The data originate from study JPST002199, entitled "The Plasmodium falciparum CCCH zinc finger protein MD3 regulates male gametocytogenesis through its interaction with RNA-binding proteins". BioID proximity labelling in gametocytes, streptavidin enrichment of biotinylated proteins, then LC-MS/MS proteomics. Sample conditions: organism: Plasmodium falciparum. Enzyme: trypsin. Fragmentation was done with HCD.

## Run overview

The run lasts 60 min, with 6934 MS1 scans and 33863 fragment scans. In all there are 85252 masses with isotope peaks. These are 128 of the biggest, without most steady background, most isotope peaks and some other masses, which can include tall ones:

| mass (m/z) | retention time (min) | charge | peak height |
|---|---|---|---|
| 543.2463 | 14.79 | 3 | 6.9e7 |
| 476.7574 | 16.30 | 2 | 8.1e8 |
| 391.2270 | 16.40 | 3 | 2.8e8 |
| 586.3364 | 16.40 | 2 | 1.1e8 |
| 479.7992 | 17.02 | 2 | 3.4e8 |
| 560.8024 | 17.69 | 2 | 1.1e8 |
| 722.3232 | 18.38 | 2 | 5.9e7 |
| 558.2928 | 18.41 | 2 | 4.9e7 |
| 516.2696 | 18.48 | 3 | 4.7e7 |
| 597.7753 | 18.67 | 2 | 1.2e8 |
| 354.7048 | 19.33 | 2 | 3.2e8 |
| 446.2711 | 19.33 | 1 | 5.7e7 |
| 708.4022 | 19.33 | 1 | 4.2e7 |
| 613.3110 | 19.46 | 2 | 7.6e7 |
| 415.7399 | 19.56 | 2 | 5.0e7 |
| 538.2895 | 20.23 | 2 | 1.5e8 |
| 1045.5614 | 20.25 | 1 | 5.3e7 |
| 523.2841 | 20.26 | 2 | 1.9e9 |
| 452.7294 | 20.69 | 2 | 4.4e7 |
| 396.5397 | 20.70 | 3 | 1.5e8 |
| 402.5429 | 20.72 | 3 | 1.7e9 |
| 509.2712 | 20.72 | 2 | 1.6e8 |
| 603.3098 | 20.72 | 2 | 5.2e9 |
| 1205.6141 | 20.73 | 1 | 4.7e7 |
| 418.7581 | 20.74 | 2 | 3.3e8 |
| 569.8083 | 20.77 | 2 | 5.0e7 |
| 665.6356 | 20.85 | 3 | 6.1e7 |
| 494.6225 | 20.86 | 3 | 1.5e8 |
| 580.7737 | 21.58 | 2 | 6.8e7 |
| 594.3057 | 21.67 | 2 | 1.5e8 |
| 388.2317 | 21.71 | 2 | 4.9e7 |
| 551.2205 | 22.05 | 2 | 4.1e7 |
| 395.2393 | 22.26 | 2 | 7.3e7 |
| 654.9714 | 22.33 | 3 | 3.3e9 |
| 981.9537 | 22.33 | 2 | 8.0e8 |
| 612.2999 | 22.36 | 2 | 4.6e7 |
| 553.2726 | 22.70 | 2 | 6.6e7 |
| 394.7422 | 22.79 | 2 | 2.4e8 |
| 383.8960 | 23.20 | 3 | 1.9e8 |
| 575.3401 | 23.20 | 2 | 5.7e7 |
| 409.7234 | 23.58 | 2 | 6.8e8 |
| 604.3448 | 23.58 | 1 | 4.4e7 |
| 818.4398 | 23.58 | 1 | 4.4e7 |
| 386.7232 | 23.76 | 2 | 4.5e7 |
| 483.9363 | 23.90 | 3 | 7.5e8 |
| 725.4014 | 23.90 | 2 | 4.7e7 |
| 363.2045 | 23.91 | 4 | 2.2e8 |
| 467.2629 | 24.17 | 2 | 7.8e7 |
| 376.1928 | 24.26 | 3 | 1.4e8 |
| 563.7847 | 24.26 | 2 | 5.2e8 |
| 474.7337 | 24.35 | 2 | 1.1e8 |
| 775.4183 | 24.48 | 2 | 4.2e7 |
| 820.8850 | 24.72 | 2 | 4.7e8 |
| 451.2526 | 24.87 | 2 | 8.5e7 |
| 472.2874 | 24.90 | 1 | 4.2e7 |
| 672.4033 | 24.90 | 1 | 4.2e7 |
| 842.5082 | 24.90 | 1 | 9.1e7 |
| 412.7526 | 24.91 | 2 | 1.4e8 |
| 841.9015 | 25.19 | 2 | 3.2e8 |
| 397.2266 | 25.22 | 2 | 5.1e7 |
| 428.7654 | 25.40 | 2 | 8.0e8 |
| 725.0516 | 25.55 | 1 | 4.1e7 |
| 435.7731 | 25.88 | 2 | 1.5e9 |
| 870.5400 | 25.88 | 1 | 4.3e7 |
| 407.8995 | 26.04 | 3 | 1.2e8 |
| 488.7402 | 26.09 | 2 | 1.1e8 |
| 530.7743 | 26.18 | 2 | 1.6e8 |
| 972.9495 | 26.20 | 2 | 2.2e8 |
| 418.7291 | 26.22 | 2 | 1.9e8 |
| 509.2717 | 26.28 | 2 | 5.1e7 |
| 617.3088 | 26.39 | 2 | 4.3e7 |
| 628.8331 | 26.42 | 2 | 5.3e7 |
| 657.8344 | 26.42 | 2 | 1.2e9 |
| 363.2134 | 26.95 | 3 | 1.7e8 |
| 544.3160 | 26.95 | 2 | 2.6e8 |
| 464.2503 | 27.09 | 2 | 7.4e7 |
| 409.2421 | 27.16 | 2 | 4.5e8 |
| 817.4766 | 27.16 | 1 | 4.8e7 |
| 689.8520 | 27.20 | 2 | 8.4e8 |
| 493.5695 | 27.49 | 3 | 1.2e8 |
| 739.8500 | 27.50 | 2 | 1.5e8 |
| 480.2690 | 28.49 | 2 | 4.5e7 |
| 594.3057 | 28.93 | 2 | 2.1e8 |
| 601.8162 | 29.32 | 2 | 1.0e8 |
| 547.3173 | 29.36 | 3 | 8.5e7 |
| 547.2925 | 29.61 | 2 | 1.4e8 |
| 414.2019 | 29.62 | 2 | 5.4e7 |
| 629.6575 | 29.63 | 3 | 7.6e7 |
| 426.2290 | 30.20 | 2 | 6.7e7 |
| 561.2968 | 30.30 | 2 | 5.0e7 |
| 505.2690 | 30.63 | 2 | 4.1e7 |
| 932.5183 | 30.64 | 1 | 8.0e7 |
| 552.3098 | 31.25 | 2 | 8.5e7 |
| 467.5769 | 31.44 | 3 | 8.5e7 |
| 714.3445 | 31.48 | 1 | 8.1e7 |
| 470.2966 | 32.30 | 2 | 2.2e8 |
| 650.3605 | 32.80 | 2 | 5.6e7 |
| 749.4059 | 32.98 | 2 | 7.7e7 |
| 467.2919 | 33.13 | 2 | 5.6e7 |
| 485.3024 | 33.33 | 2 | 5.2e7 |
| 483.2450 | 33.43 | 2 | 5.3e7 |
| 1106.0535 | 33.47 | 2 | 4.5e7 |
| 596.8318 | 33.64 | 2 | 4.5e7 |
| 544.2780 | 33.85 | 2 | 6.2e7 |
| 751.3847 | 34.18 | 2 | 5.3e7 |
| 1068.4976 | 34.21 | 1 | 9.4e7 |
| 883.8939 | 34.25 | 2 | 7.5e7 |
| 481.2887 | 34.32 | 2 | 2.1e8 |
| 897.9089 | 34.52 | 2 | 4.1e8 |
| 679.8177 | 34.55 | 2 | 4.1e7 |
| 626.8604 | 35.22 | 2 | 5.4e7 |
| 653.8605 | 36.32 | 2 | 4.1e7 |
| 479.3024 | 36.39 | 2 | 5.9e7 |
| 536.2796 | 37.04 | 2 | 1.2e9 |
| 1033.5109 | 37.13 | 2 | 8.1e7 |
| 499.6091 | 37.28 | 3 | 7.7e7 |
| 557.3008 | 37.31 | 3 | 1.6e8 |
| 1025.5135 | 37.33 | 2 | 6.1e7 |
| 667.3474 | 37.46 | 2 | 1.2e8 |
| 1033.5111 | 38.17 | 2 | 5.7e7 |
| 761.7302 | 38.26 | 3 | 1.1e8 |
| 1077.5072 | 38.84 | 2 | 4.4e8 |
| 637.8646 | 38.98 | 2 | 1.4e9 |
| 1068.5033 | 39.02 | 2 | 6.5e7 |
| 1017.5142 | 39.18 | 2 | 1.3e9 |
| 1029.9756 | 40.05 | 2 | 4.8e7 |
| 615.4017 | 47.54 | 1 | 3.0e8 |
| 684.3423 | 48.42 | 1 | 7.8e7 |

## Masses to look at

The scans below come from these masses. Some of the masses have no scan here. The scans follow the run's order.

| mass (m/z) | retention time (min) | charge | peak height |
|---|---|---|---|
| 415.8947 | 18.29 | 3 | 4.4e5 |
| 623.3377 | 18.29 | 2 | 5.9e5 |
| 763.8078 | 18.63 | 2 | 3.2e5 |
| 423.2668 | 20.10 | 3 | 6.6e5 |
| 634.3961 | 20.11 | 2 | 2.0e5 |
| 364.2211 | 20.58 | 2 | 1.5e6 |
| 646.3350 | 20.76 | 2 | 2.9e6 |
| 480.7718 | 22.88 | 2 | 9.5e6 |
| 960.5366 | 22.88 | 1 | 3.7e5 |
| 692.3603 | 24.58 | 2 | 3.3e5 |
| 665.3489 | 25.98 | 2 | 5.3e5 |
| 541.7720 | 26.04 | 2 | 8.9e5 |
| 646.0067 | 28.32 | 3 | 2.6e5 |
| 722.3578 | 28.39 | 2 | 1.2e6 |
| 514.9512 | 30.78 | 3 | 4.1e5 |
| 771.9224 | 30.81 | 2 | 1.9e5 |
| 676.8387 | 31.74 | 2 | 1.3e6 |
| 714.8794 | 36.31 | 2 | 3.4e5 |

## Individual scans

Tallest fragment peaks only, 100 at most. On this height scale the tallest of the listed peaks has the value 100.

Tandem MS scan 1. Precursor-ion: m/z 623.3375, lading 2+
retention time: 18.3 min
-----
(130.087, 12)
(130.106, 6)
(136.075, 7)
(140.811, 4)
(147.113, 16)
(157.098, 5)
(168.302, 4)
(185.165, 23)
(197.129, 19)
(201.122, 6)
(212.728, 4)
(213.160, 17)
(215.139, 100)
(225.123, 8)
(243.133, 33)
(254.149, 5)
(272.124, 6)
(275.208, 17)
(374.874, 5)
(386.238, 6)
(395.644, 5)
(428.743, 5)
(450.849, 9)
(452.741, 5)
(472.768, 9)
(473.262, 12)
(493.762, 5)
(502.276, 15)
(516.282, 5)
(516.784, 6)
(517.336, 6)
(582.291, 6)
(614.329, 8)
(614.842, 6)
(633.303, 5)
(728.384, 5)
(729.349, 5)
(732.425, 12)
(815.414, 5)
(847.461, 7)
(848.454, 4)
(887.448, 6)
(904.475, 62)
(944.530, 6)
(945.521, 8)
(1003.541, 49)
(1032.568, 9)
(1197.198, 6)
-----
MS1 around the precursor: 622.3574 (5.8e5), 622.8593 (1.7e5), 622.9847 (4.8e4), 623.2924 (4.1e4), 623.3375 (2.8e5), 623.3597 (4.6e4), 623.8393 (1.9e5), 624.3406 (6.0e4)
Matched peaks:
147.113,y1 +K
275.208,y2 +K
517.336,y4 +IE
732.425,y6 +NT
847.461,y7 +D
904.475,y8 +G
452.741,y8²⁺
1003.541,y9 +V
502.276,y9²⁺
243.133,b2 +EI
729.349,b7
130.087,y1-NH3
386.238,y3-H2O
887.448,y8-NH3
493.762,y9-NH3²⁺
225.123,b2-H2O
215.139,a2
614.329,p-H2O²⁺
157.098,VG internal
185.165,IV-CO internal
213.160,IV internal
272.124,VGD internal
Possible peptides: {"EIVGDNTIEKK": "confident, 99%"}

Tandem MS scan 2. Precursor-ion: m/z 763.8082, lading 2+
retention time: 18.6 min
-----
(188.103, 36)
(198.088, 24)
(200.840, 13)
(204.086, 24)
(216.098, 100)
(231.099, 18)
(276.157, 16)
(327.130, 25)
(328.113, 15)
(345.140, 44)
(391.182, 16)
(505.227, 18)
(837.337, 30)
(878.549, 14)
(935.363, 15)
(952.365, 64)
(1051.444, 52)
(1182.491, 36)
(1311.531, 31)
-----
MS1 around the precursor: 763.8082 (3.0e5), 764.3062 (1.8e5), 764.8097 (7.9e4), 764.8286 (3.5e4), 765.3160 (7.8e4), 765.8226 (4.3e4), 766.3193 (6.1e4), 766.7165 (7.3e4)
Matched peaks:
276.157,y2 +EK
391.182,y3 +D
505.227,y4 +N
837.337,y7 +SNM
952.365,y8 +D
1051.444,y9 +V
1182.491,y10 +M
1311.531,y11 +E
216.098,b2 +NT
345.140,b3 +E
198.088,b2-H2O
327.130,b3-H2O
328.113,b3-NH3
188.103,a2
231.099,TE internal
Possible peptides: {"NTEMVDSNMNDEK": "confident, 99%"}

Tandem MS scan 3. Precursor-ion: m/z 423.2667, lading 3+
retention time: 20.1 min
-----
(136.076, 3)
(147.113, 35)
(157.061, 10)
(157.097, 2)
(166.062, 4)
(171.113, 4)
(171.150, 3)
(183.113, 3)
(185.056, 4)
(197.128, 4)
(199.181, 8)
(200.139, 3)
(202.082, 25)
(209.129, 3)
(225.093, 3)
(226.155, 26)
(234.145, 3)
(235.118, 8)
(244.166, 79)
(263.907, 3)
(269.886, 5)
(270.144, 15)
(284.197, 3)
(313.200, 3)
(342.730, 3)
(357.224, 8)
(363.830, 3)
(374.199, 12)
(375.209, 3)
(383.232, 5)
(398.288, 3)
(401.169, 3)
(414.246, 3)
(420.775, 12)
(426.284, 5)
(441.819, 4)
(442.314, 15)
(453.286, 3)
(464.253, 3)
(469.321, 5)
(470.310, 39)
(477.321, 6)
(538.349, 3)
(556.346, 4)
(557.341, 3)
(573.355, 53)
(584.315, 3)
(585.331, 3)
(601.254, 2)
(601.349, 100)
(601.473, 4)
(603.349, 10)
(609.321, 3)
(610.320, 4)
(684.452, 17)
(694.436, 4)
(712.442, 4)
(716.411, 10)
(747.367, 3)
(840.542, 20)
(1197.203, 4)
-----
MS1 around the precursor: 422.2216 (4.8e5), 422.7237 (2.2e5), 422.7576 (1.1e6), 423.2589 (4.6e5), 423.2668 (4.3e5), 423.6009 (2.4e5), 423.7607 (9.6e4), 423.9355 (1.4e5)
Matched peaks:
147.113,y1 +K
684.452,y6
342.730,y6²⁺
840.542,y8 +GV
420.775,y8²⁺
477.321,y9²⁺ +I
202.082,b2 +SN
185.056,b2-NH3
Possible peptides: {"SNIIGVGVRPKK": "probable, 85%", "anything else": "unlikely, 15%"}

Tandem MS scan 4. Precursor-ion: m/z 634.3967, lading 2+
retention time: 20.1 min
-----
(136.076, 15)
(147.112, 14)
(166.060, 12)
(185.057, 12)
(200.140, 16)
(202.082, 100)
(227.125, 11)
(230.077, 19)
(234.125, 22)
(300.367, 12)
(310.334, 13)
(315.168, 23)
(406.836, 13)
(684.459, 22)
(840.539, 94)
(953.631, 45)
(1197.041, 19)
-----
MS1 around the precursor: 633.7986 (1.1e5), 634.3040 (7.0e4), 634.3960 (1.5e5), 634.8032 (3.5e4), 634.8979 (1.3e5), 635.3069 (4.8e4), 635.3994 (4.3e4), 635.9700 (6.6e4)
Same neutral mass as scan 3, in a different charge state and at about the same time. Recurring here: scan 3's b2, y1, y6 and y8.
Matched peaks:
147.112,y1 +K
684.459,y6
840.539,y8 +GV
953.631,y9 +I
202.082,b2 +SN
315.168,b3 +I
185.057,b2-NH3
Possible peptides: {"SNIIGVGVRPKK": "probable, 90%"}

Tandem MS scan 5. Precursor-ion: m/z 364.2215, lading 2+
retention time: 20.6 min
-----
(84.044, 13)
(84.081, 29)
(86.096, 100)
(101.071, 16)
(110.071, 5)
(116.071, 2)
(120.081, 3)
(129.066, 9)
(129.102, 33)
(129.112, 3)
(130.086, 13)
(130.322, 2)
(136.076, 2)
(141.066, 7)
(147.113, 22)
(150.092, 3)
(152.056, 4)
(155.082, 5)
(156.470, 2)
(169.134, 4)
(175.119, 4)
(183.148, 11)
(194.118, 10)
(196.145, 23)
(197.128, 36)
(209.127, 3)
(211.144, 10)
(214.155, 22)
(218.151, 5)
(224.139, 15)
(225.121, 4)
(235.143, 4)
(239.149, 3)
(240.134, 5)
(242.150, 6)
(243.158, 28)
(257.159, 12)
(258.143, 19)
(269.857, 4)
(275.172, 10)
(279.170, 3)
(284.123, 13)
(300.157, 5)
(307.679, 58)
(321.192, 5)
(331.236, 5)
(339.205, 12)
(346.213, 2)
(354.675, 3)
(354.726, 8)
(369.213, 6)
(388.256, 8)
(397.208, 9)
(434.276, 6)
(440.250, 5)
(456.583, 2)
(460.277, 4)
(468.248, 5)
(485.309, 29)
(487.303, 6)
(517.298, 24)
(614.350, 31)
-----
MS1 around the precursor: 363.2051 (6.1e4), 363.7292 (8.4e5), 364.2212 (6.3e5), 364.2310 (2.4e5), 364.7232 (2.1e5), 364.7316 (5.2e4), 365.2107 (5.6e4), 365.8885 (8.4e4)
Matched peaks:
147.113,y1 +K
218.151,y2 +A
275.172,y3 +G
388.256,y4 +L
517.298,y5 +E
614.350,y6 +P
307.679,y6²⁺
211.144,b2 +LP
129.102,y1-H2O
130.086,y1-NH3
257.159,y3-H2O
258.143,y3-NH3
183.148,a2
101.071,GA-CO internal
129.066,GA internal
242.150,LGA internal
300.157,ELG internal
397.208,PELG internal
468.248,PELGA internal
84.044,E-H2O immonium
84.081,K-NH3 immonium
86.096,L/I immonium
Possible peptides: {"LPELGAK": "probable, 95%"}

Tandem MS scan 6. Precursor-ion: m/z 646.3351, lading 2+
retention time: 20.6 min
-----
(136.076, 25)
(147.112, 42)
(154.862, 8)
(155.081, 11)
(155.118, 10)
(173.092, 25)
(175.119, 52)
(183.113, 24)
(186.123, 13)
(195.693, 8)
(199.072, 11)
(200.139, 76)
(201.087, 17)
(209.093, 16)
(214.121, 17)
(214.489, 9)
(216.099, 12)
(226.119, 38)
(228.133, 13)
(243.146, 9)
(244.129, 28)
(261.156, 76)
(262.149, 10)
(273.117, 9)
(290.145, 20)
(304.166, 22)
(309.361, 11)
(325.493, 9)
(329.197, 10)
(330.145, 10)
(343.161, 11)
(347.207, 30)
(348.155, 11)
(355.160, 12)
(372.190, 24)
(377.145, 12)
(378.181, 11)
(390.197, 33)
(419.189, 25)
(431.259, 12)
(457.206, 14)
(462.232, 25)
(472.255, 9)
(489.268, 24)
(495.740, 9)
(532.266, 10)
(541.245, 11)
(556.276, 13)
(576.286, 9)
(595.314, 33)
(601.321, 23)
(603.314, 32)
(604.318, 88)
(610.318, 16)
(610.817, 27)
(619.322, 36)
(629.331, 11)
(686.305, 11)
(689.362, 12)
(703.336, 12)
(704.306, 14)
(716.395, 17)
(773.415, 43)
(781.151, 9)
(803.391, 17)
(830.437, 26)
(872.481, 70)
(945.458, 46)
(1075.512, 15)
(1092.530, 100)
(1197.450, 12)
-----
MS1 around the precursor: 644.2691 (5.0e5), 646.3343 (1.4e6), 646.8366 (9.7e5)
Matched peaks:
147.112,y1 +K
261.156,y2 +N
390.197,y3 +E
489.268,y4 +V
603.314,y5 +N
716.395,y6 +L
830.437,y7 +N
945.458,y8 +D
1092.530,y9 +F
610.817,y10²⁺ +K
200.139,b2 +AK
347.207,b3 +F
462.232,b4 +D
576.286,b5 +N
689.362,b6 +L
803.391,b7 +N
243.146,y2-H2O
244.129,y2-NH3
372.190,y3-H2O
1075.512,y9-NH3
183.113,b2-NH3
329.197,b3-H2O
186.123,NV-CO internal
214.121,NV internal
228.133,NL internal
343.161,DNL internal
377.145,FDN internal
457.206,DNLN internal
Possible peptides: {"AKFDNLNVENK": "confident, 99%"}

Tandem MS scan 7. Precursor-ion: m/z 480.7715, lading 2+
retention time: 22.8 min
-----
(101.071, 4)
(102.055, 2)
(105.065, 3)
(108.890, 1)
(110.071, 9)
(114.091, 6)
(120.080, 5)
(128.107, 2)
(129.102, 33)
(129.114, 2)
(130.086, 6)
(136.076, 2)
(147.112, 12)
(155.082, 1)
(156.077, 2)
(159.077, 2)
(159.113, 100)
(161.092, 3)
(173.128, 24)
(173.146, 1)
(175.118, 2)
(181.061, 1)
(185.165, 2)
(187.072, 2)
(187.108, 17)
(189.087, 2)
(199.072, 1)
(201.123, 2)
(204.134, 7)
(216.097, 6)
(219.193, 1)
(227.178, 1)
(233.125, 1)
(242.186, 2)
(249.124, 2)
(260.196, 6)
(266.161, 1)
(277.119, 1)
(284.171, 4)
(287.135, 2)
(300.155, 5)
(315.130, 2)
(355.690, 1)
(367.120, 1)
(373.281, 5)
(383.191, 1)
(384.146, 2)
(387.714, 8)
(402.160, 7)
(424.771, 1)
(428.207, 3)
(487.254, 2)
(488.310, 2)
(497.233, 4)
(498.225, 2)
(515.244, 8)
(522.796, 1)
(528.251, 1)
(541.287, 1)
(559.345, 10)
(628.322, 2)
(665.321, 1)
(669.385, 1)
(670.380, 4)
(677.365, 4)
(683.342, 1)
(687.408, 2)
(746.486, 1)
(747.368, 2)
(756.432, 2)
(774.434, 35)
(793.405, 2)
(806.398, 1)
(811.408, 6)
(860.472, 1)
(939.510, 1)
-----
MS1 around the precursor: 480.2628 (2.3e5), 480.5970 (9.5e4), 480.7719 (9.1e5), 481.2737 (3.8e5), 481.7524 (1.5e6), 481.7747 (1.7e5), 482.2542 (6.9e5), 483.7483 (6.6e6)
Matched peaks:
147.112,y1 +K
260.196,y2 +I
373.281,y3 +L
488.310,y4 +D
559.345,y5 +A
687.408,y6 +Q
774.434,y7 +S
187.108,b2 +SV
129.102,y1-H2O
130.086,y1-NH3
242.186,y2-H2O
669.385,y6-H2O
670.380,y6-NH3
756.432,y7-H2O
683.342,b7-H2O
159.113,a2
159.077,AD-CO internal
187.072,AD internal
216.097,SQ internal
227.178,LI internal
287.135,SQA internal
300.155,ADL internal
315.130,QAD internal
402.160,SQAD internal
101.071,Q immonium
Possible peptides: {"SVSQADLIK": "confident, 99%"}

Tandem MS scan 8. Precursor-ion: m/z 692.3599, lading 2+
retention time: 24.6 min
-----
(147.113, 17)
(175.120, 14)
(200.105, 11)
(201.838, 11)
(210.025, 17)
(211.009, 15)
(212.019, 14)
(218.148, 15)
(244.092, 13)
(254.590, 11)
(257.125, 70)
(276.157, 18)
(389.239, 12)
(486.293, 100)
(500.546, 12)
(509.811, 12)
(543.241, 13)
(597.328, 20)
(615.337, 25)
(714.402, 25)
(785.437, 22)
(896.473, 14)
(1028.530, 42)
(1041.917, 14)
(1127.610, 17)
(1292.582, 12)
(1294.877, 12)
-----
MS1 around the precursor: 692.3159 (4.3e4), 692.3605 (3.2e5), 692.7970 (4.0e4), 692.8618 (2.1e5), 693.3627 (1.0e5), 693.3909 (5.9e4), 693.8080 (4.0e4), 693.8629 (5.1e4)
Matched peaks:
147.113,y1 +K
276.157,y2 +E
389.239,y3 +L
486.293,y4 +P
615.337,y5 +E
714.402,y6 +V
785.437,y7 +A
1028.530,y9 +DQ
1127.610,y10 +V
257.125,b3 +GAQ
597.328,y5-H2O
896.473,y8-NH3
244.092,DQ internal
Possible peptides: {"GAQVDQAVEPLEK": "confident, 99%"}

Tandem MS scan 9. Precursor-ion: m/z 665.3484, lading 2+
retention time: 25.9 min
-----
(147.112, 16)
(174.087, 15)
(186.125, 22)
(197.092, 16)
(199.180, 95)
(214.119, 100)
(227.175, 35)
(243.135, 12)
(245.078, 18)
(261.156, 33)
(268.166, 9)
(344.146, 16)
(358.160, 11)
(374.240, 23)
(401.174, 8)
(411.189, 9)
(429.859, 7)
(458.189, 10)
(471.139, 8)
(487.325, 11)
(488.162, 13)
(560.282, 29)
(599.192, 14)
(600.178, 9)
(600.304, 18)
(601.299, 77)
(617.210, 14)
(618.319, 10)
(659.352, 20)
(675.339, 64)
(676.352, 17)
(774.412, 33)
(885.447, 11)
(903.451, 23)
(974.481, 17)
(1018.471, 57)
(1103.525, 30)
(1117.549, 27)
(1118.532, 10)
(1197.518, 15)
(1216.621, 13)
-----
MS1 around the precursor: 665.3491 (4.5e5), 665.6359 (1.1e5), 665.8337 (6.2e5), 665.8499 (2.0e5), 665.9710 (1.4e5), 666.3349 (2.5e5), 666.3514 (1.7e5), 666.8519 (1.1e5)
Matched peaks:
147.112,y1 +K
261.156,y2 +N
374.240,y3 +I
487.325,y4 +I
974.481,y8
1103.525,y9 +E
1216.621,y10 +L
227.175,b2 +IL
199.180,a2
358.160,LED internal
488.162,EDEN internal
Possible peptides: {"ILEDENEIINK": "confident, 99%"}

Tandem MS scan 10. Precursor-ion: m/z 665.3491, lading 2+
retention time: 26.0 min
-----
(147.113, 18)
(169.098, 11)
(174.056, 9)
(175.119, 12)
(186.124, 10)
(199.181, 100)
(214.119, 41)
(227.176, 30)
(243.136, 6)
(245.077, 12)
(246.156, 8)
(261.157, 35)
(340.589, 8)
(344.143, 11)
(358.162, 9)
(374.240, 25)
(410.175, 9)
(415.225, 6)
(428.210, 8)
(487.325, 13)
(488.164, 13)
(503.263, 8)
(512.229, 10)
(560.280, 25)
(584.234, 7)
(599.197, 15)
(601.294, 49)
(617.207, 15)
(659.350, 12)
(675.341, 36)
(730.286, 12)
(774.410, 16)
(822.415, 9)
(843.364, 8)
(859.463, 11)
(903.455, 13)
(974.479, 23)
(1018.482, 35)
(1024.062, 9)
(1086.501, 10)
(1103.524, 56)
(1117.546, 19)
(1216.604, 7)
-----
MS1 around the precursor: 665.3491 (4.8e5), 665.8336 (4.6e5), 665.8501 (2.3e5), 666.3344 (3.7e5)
The same precursor as scan 9 and at about the same time. The peaks in common include that scan's b2, y1, y2, y3, y4, y8, y9 and y10.
Matched peaks:
147.113,y1 +K
261.157,y2 +N
374.240,y3 +I
487.325,y4 +I
974.479,y8
1103.524,y9 +E
1216.604,y10 +L
227.176,b2 +IL
1086.501,y9-NH3
199.181,a2
243.136,LE internal
245.077,ED internal
358.162,LED internal
488.164,EDEN internal
Possible peptides: {"ILEDENEIINK": "confident, 99%"}

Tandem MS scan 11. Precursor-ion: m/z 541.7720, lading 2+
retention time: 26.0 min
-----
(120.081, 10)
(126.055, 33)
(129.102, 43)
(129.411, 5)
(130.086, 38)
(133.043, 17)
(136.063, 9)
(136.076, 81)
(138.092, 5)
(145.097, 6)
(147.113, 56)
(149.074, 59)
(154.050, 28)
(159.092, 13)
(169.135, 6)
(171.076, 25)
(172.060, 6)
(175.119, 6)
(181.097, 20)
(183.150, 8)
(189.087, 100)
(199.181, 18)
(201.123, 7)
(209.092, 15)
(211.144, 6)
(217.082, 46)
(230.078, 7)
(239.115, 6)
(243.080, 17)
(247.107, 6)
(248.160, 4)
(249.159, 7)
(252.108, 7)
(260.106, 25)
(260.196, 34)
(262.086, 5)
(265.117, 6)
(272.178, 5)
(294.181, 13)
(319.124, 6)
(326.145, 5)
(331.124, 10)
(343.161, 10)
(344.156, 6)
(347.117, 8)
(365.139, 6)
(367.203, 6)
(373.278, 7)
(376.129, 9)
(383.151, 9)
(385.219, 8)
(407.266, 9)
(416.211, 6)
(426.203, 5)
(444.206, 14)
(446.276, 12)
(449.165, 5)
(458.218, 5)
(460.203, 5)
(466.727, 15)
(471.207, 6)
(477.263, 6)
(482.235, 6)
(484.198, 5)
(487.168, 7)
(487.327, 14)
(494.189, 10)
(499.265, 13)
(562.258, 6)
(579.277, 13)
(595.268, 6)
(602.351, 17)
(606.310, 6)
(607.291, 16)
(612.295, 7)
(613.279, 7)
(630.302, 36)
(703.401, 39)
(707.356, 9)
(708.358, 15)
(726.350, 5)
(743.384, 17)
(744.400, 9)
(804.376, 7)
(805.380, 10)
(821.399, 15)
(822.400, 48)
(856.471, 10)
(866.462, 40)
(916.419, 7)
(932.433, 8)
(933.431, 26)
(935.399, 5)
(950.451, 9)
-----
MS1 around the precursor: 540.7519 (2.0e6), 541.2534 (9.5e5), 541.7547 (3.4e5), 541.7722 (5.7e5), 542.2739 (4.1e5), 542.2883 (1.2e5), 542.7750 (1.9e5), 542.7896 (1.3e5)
Matched peaks:
147.113,y1 +K
260.196,y2 +L
373.278,y3 +L
487.327,y4 +N
602.351,y5 +D
703.401,y6 +T
866.462,y7 +Y
217.082,b2 +SE
129.102,y1-H2O
130.086,y1-NH3
189.087,a2
331.124,TDN internal
343.161,DNL internal
444.206,TDNL internal
494.189,YTDN internal
136.076,Y immonium
Possible peptides: {"SEYTDNLLK": "confident, 99%"}
Likely also present: MQNTC(cam)WLK, charge 2, m/z 540.75; its peaks: b2 260.106, y3 446.276, y4 606.310, y5 707.356, y6 821.399

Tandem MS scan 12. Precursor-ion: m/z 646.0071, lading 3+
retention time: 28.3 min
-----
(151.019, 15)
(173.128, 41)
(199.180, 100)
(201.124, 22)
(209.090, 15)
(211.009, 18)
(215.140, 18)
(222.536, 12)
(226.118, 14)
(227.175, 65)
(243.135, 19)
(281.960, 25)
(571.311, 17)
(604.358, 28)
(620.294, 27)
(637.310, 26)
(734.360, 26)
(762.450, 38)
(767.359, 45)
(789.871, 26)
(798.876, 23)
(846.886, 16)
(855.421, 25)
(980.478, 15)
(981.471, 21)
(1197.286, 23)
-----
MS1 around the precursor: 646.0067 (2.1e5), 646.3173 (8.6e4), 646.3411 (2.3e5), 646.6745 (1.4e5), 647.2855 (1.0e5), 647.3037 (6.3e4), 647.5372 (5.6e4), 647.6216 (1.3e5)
Matched peaks:
620.294,y5
767.359,y6 +F
980.478,y8 +NV
734.360,y13²⁺
798.876,y14²⁺ +E
855.421,y15²⁺ +I
227.175,b2 +LL
789.871,y14-H2O²⁺
199.180,a2
215.140,IE-CO internal
243.135,IE internal
Possible peptides: {"LLIESGTNKNVFTENEK": "probable, 90%"}

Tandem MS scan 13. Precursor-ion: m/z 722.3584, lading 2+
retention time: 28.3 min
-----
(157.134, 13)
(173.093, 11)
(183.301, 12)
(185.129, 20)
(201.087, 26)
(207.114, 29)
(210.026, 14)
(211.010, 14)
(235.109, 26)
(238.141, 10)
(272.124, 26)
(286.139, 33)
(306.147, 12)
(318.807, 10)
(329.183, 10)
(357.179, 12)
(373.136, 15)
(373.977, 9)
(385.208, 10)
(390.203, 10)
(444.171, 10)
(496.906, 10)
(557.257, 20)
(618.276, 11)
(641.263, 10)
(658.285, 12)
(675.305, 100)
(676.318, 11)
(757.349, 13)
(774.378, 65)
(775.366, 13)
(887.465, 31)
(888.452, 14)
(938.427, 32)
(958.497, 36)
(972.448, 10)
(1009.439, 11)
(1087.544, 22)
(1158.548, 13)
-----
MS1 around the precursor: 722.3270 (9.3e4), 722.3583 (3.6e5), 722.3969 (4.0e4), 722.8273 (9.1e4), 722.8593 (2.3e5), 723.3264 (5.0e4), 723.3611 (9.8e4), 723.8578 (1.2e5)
Matched peaks:
390.203,y3 +NEK
618.276,y5 +NN
675.305,y6 +G
774.378,y7 +V
887.465,y8 +L
958.497,y9 +A
1087.544,y10 +E
286.139,b3 +GDI
357.179,b4 +A
557.257,b6 +EA
658.285,y6-NH3
757.349,y7-NH3
329.183,a4
157.134,IA-CO internal
173.093,AE-CO internal
185.129,IA internal
201.087,AE internal
272.124,AEA internal
385.208,IAEA internal
Possible peptides: {"GDIAEALVGNNNEK": "confident, 99%"}

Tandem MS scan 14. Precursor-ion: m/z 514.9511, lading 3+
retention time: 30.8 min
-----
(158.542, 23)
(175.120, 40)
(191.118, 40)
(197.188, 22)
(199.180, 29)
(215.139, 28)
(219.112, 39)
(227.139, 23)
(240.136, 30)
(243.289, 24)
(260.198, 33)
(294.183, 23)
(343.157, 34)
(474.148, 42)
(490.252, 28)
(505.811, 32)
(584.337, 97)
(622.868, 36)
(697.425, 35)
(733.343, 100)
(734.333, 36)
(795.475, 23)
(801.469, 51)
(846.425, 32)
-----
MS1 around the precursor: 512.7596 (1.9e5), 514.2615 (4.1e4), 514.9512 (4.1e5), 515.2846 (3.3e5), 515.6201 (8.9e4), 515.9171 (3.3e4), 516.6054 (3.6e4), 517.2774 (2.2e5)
Matched peaks:
260.198,y2 +IK
490.252,y4 +DD
733.343,y6 +NE
846.425,y7 +I
584.337,b5
697.425,b6 +I
474.148,NEDD internal
Possible peptides: {"KILNDIINEDDIK": "probable, 90%"}

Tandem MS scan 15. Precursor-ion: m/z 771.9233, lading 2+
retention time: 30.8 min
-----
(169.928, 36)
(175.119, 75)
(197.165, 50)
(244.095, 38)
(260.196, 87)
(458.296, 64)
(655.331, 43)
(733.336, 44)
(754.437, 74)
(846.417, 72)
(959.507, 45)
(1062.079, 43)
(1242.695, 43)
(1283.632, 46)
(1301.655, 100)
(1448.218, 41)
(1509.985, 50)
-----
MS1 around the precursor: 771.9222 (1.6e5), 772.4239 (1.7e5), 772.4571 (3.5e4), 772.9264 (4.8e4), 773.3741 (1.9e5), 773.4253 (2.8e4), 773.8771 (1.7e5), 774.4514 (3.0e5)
Same neutral mass as scan 14, in a different charge state and at about the same time. Recurring here: scan 14's y2, y6 and y7.
Matched peaks:
260.196,y2 +IK
733.336,y6
846.417,y7 +I
959.507,y8 +I
1301.655,y11 +LND
1283.632,b11
Possible peptides: {"KILNDIINEDDIK": "probable, 90%"}

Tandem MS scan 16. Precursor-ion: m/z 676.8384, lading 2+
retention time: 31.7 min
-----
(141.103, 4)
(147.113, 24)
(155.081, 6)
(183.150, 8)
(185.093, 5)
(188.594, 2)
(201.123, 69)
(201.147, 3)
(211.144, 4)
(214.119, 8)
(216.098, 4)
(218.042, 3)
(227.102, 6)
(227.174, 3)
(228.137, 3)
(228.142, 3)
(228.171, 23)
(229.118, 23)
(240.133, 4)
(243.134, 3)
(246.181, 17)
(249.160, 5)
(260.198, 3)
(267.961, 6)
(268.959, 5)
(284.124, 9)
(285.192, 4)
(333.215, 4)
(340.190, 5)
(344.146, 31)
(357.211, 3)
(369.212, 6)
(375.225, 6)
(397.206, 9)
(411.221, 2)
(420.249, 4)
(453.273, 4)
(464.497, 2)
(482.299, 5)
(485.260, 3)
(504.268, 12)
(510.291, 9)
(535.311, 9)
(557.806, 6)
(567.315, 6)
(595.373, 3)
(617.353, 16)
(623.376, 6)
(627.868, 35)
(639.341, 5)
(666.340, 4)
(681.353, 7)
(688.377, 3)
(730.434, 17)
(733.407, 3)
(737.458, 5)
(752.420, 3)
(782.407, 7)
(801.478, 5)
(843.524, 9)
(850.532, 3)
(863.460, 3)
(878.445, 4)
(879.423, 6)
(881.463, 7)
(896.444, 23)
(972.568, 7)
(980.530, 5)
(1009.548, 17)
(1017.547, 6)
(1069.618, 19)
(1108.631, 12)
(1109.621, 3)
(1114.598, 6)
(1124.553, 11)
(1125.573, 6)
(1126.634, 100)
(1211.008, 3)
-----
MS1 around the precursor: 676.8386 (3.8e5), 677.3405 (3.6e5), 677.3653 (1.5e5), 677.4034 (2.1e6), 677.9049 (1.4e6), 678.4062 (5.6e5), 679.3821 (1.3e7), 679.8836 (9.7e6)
Matched peaks:
147.113,y1 +K
246.181,y2 +V
333.215,y3 +S
420.249,y4 +S
567.315,y5 +F
681.353,y6 +N
782.407,y7 +T
896.444,y8 +N
1009.548,y9 +I
1124.553,y10 +D
229.118,b2 +DL
344.146,b3 +D
878.445,y8-H2O
879.423,y8-NH3
201.123,a2
Possible peptides: {"DLDINTNFSSVK": "confident, 99%"}
Likely also present: VKGPEIIIEEVK, charge 2, m/z 677.40; its peaks: b2 228.171, b3 285.192, y3 375.225, y4 504.268, y5 617.353, y6 730.434, b7 737.458, y7 843.524, y8 972.568, y9 1069.618, b10 1108.631, y10 1126.634

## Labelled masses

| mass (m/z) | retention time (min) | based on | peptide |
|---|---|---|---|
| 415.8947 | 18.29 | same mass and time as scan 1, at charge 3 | EIVGDNTIEKK |
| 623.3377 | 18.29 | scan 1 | EIVGDNTIEKK |
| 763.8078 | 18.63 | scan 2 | NTEMVDSNMNDEK |
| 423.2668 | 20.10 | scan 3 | SNIIGVGVRPKK |
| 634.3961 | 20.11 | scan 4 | SNIIGVGVRPKK |
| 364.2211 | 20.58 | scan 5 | LPELGAK |
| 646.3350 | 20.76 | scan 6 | AKFDNLNVENK |
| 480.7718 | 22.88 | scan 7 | SVSQADLIK |
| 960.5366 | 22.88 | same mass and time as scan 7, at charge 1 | SVSQADLIK |
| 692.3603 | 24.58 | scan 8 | GAQVDQAVEPLEK |
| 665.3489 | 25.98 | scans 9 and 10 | ILEDENEIINK |
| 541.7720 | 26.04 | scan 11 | SEYTDNLLK |
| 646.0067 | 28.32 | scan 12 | LLIESGTNKNVFTENEK |
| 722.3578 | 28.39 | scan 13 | GDIAEALVGNNNEK |
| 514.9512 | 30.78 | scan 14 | KILNDIINEDDIK |
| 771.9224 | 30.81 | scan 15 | KILNDIINEDDIK |
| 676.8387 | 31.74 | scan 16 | DLDINTNFSSVK |
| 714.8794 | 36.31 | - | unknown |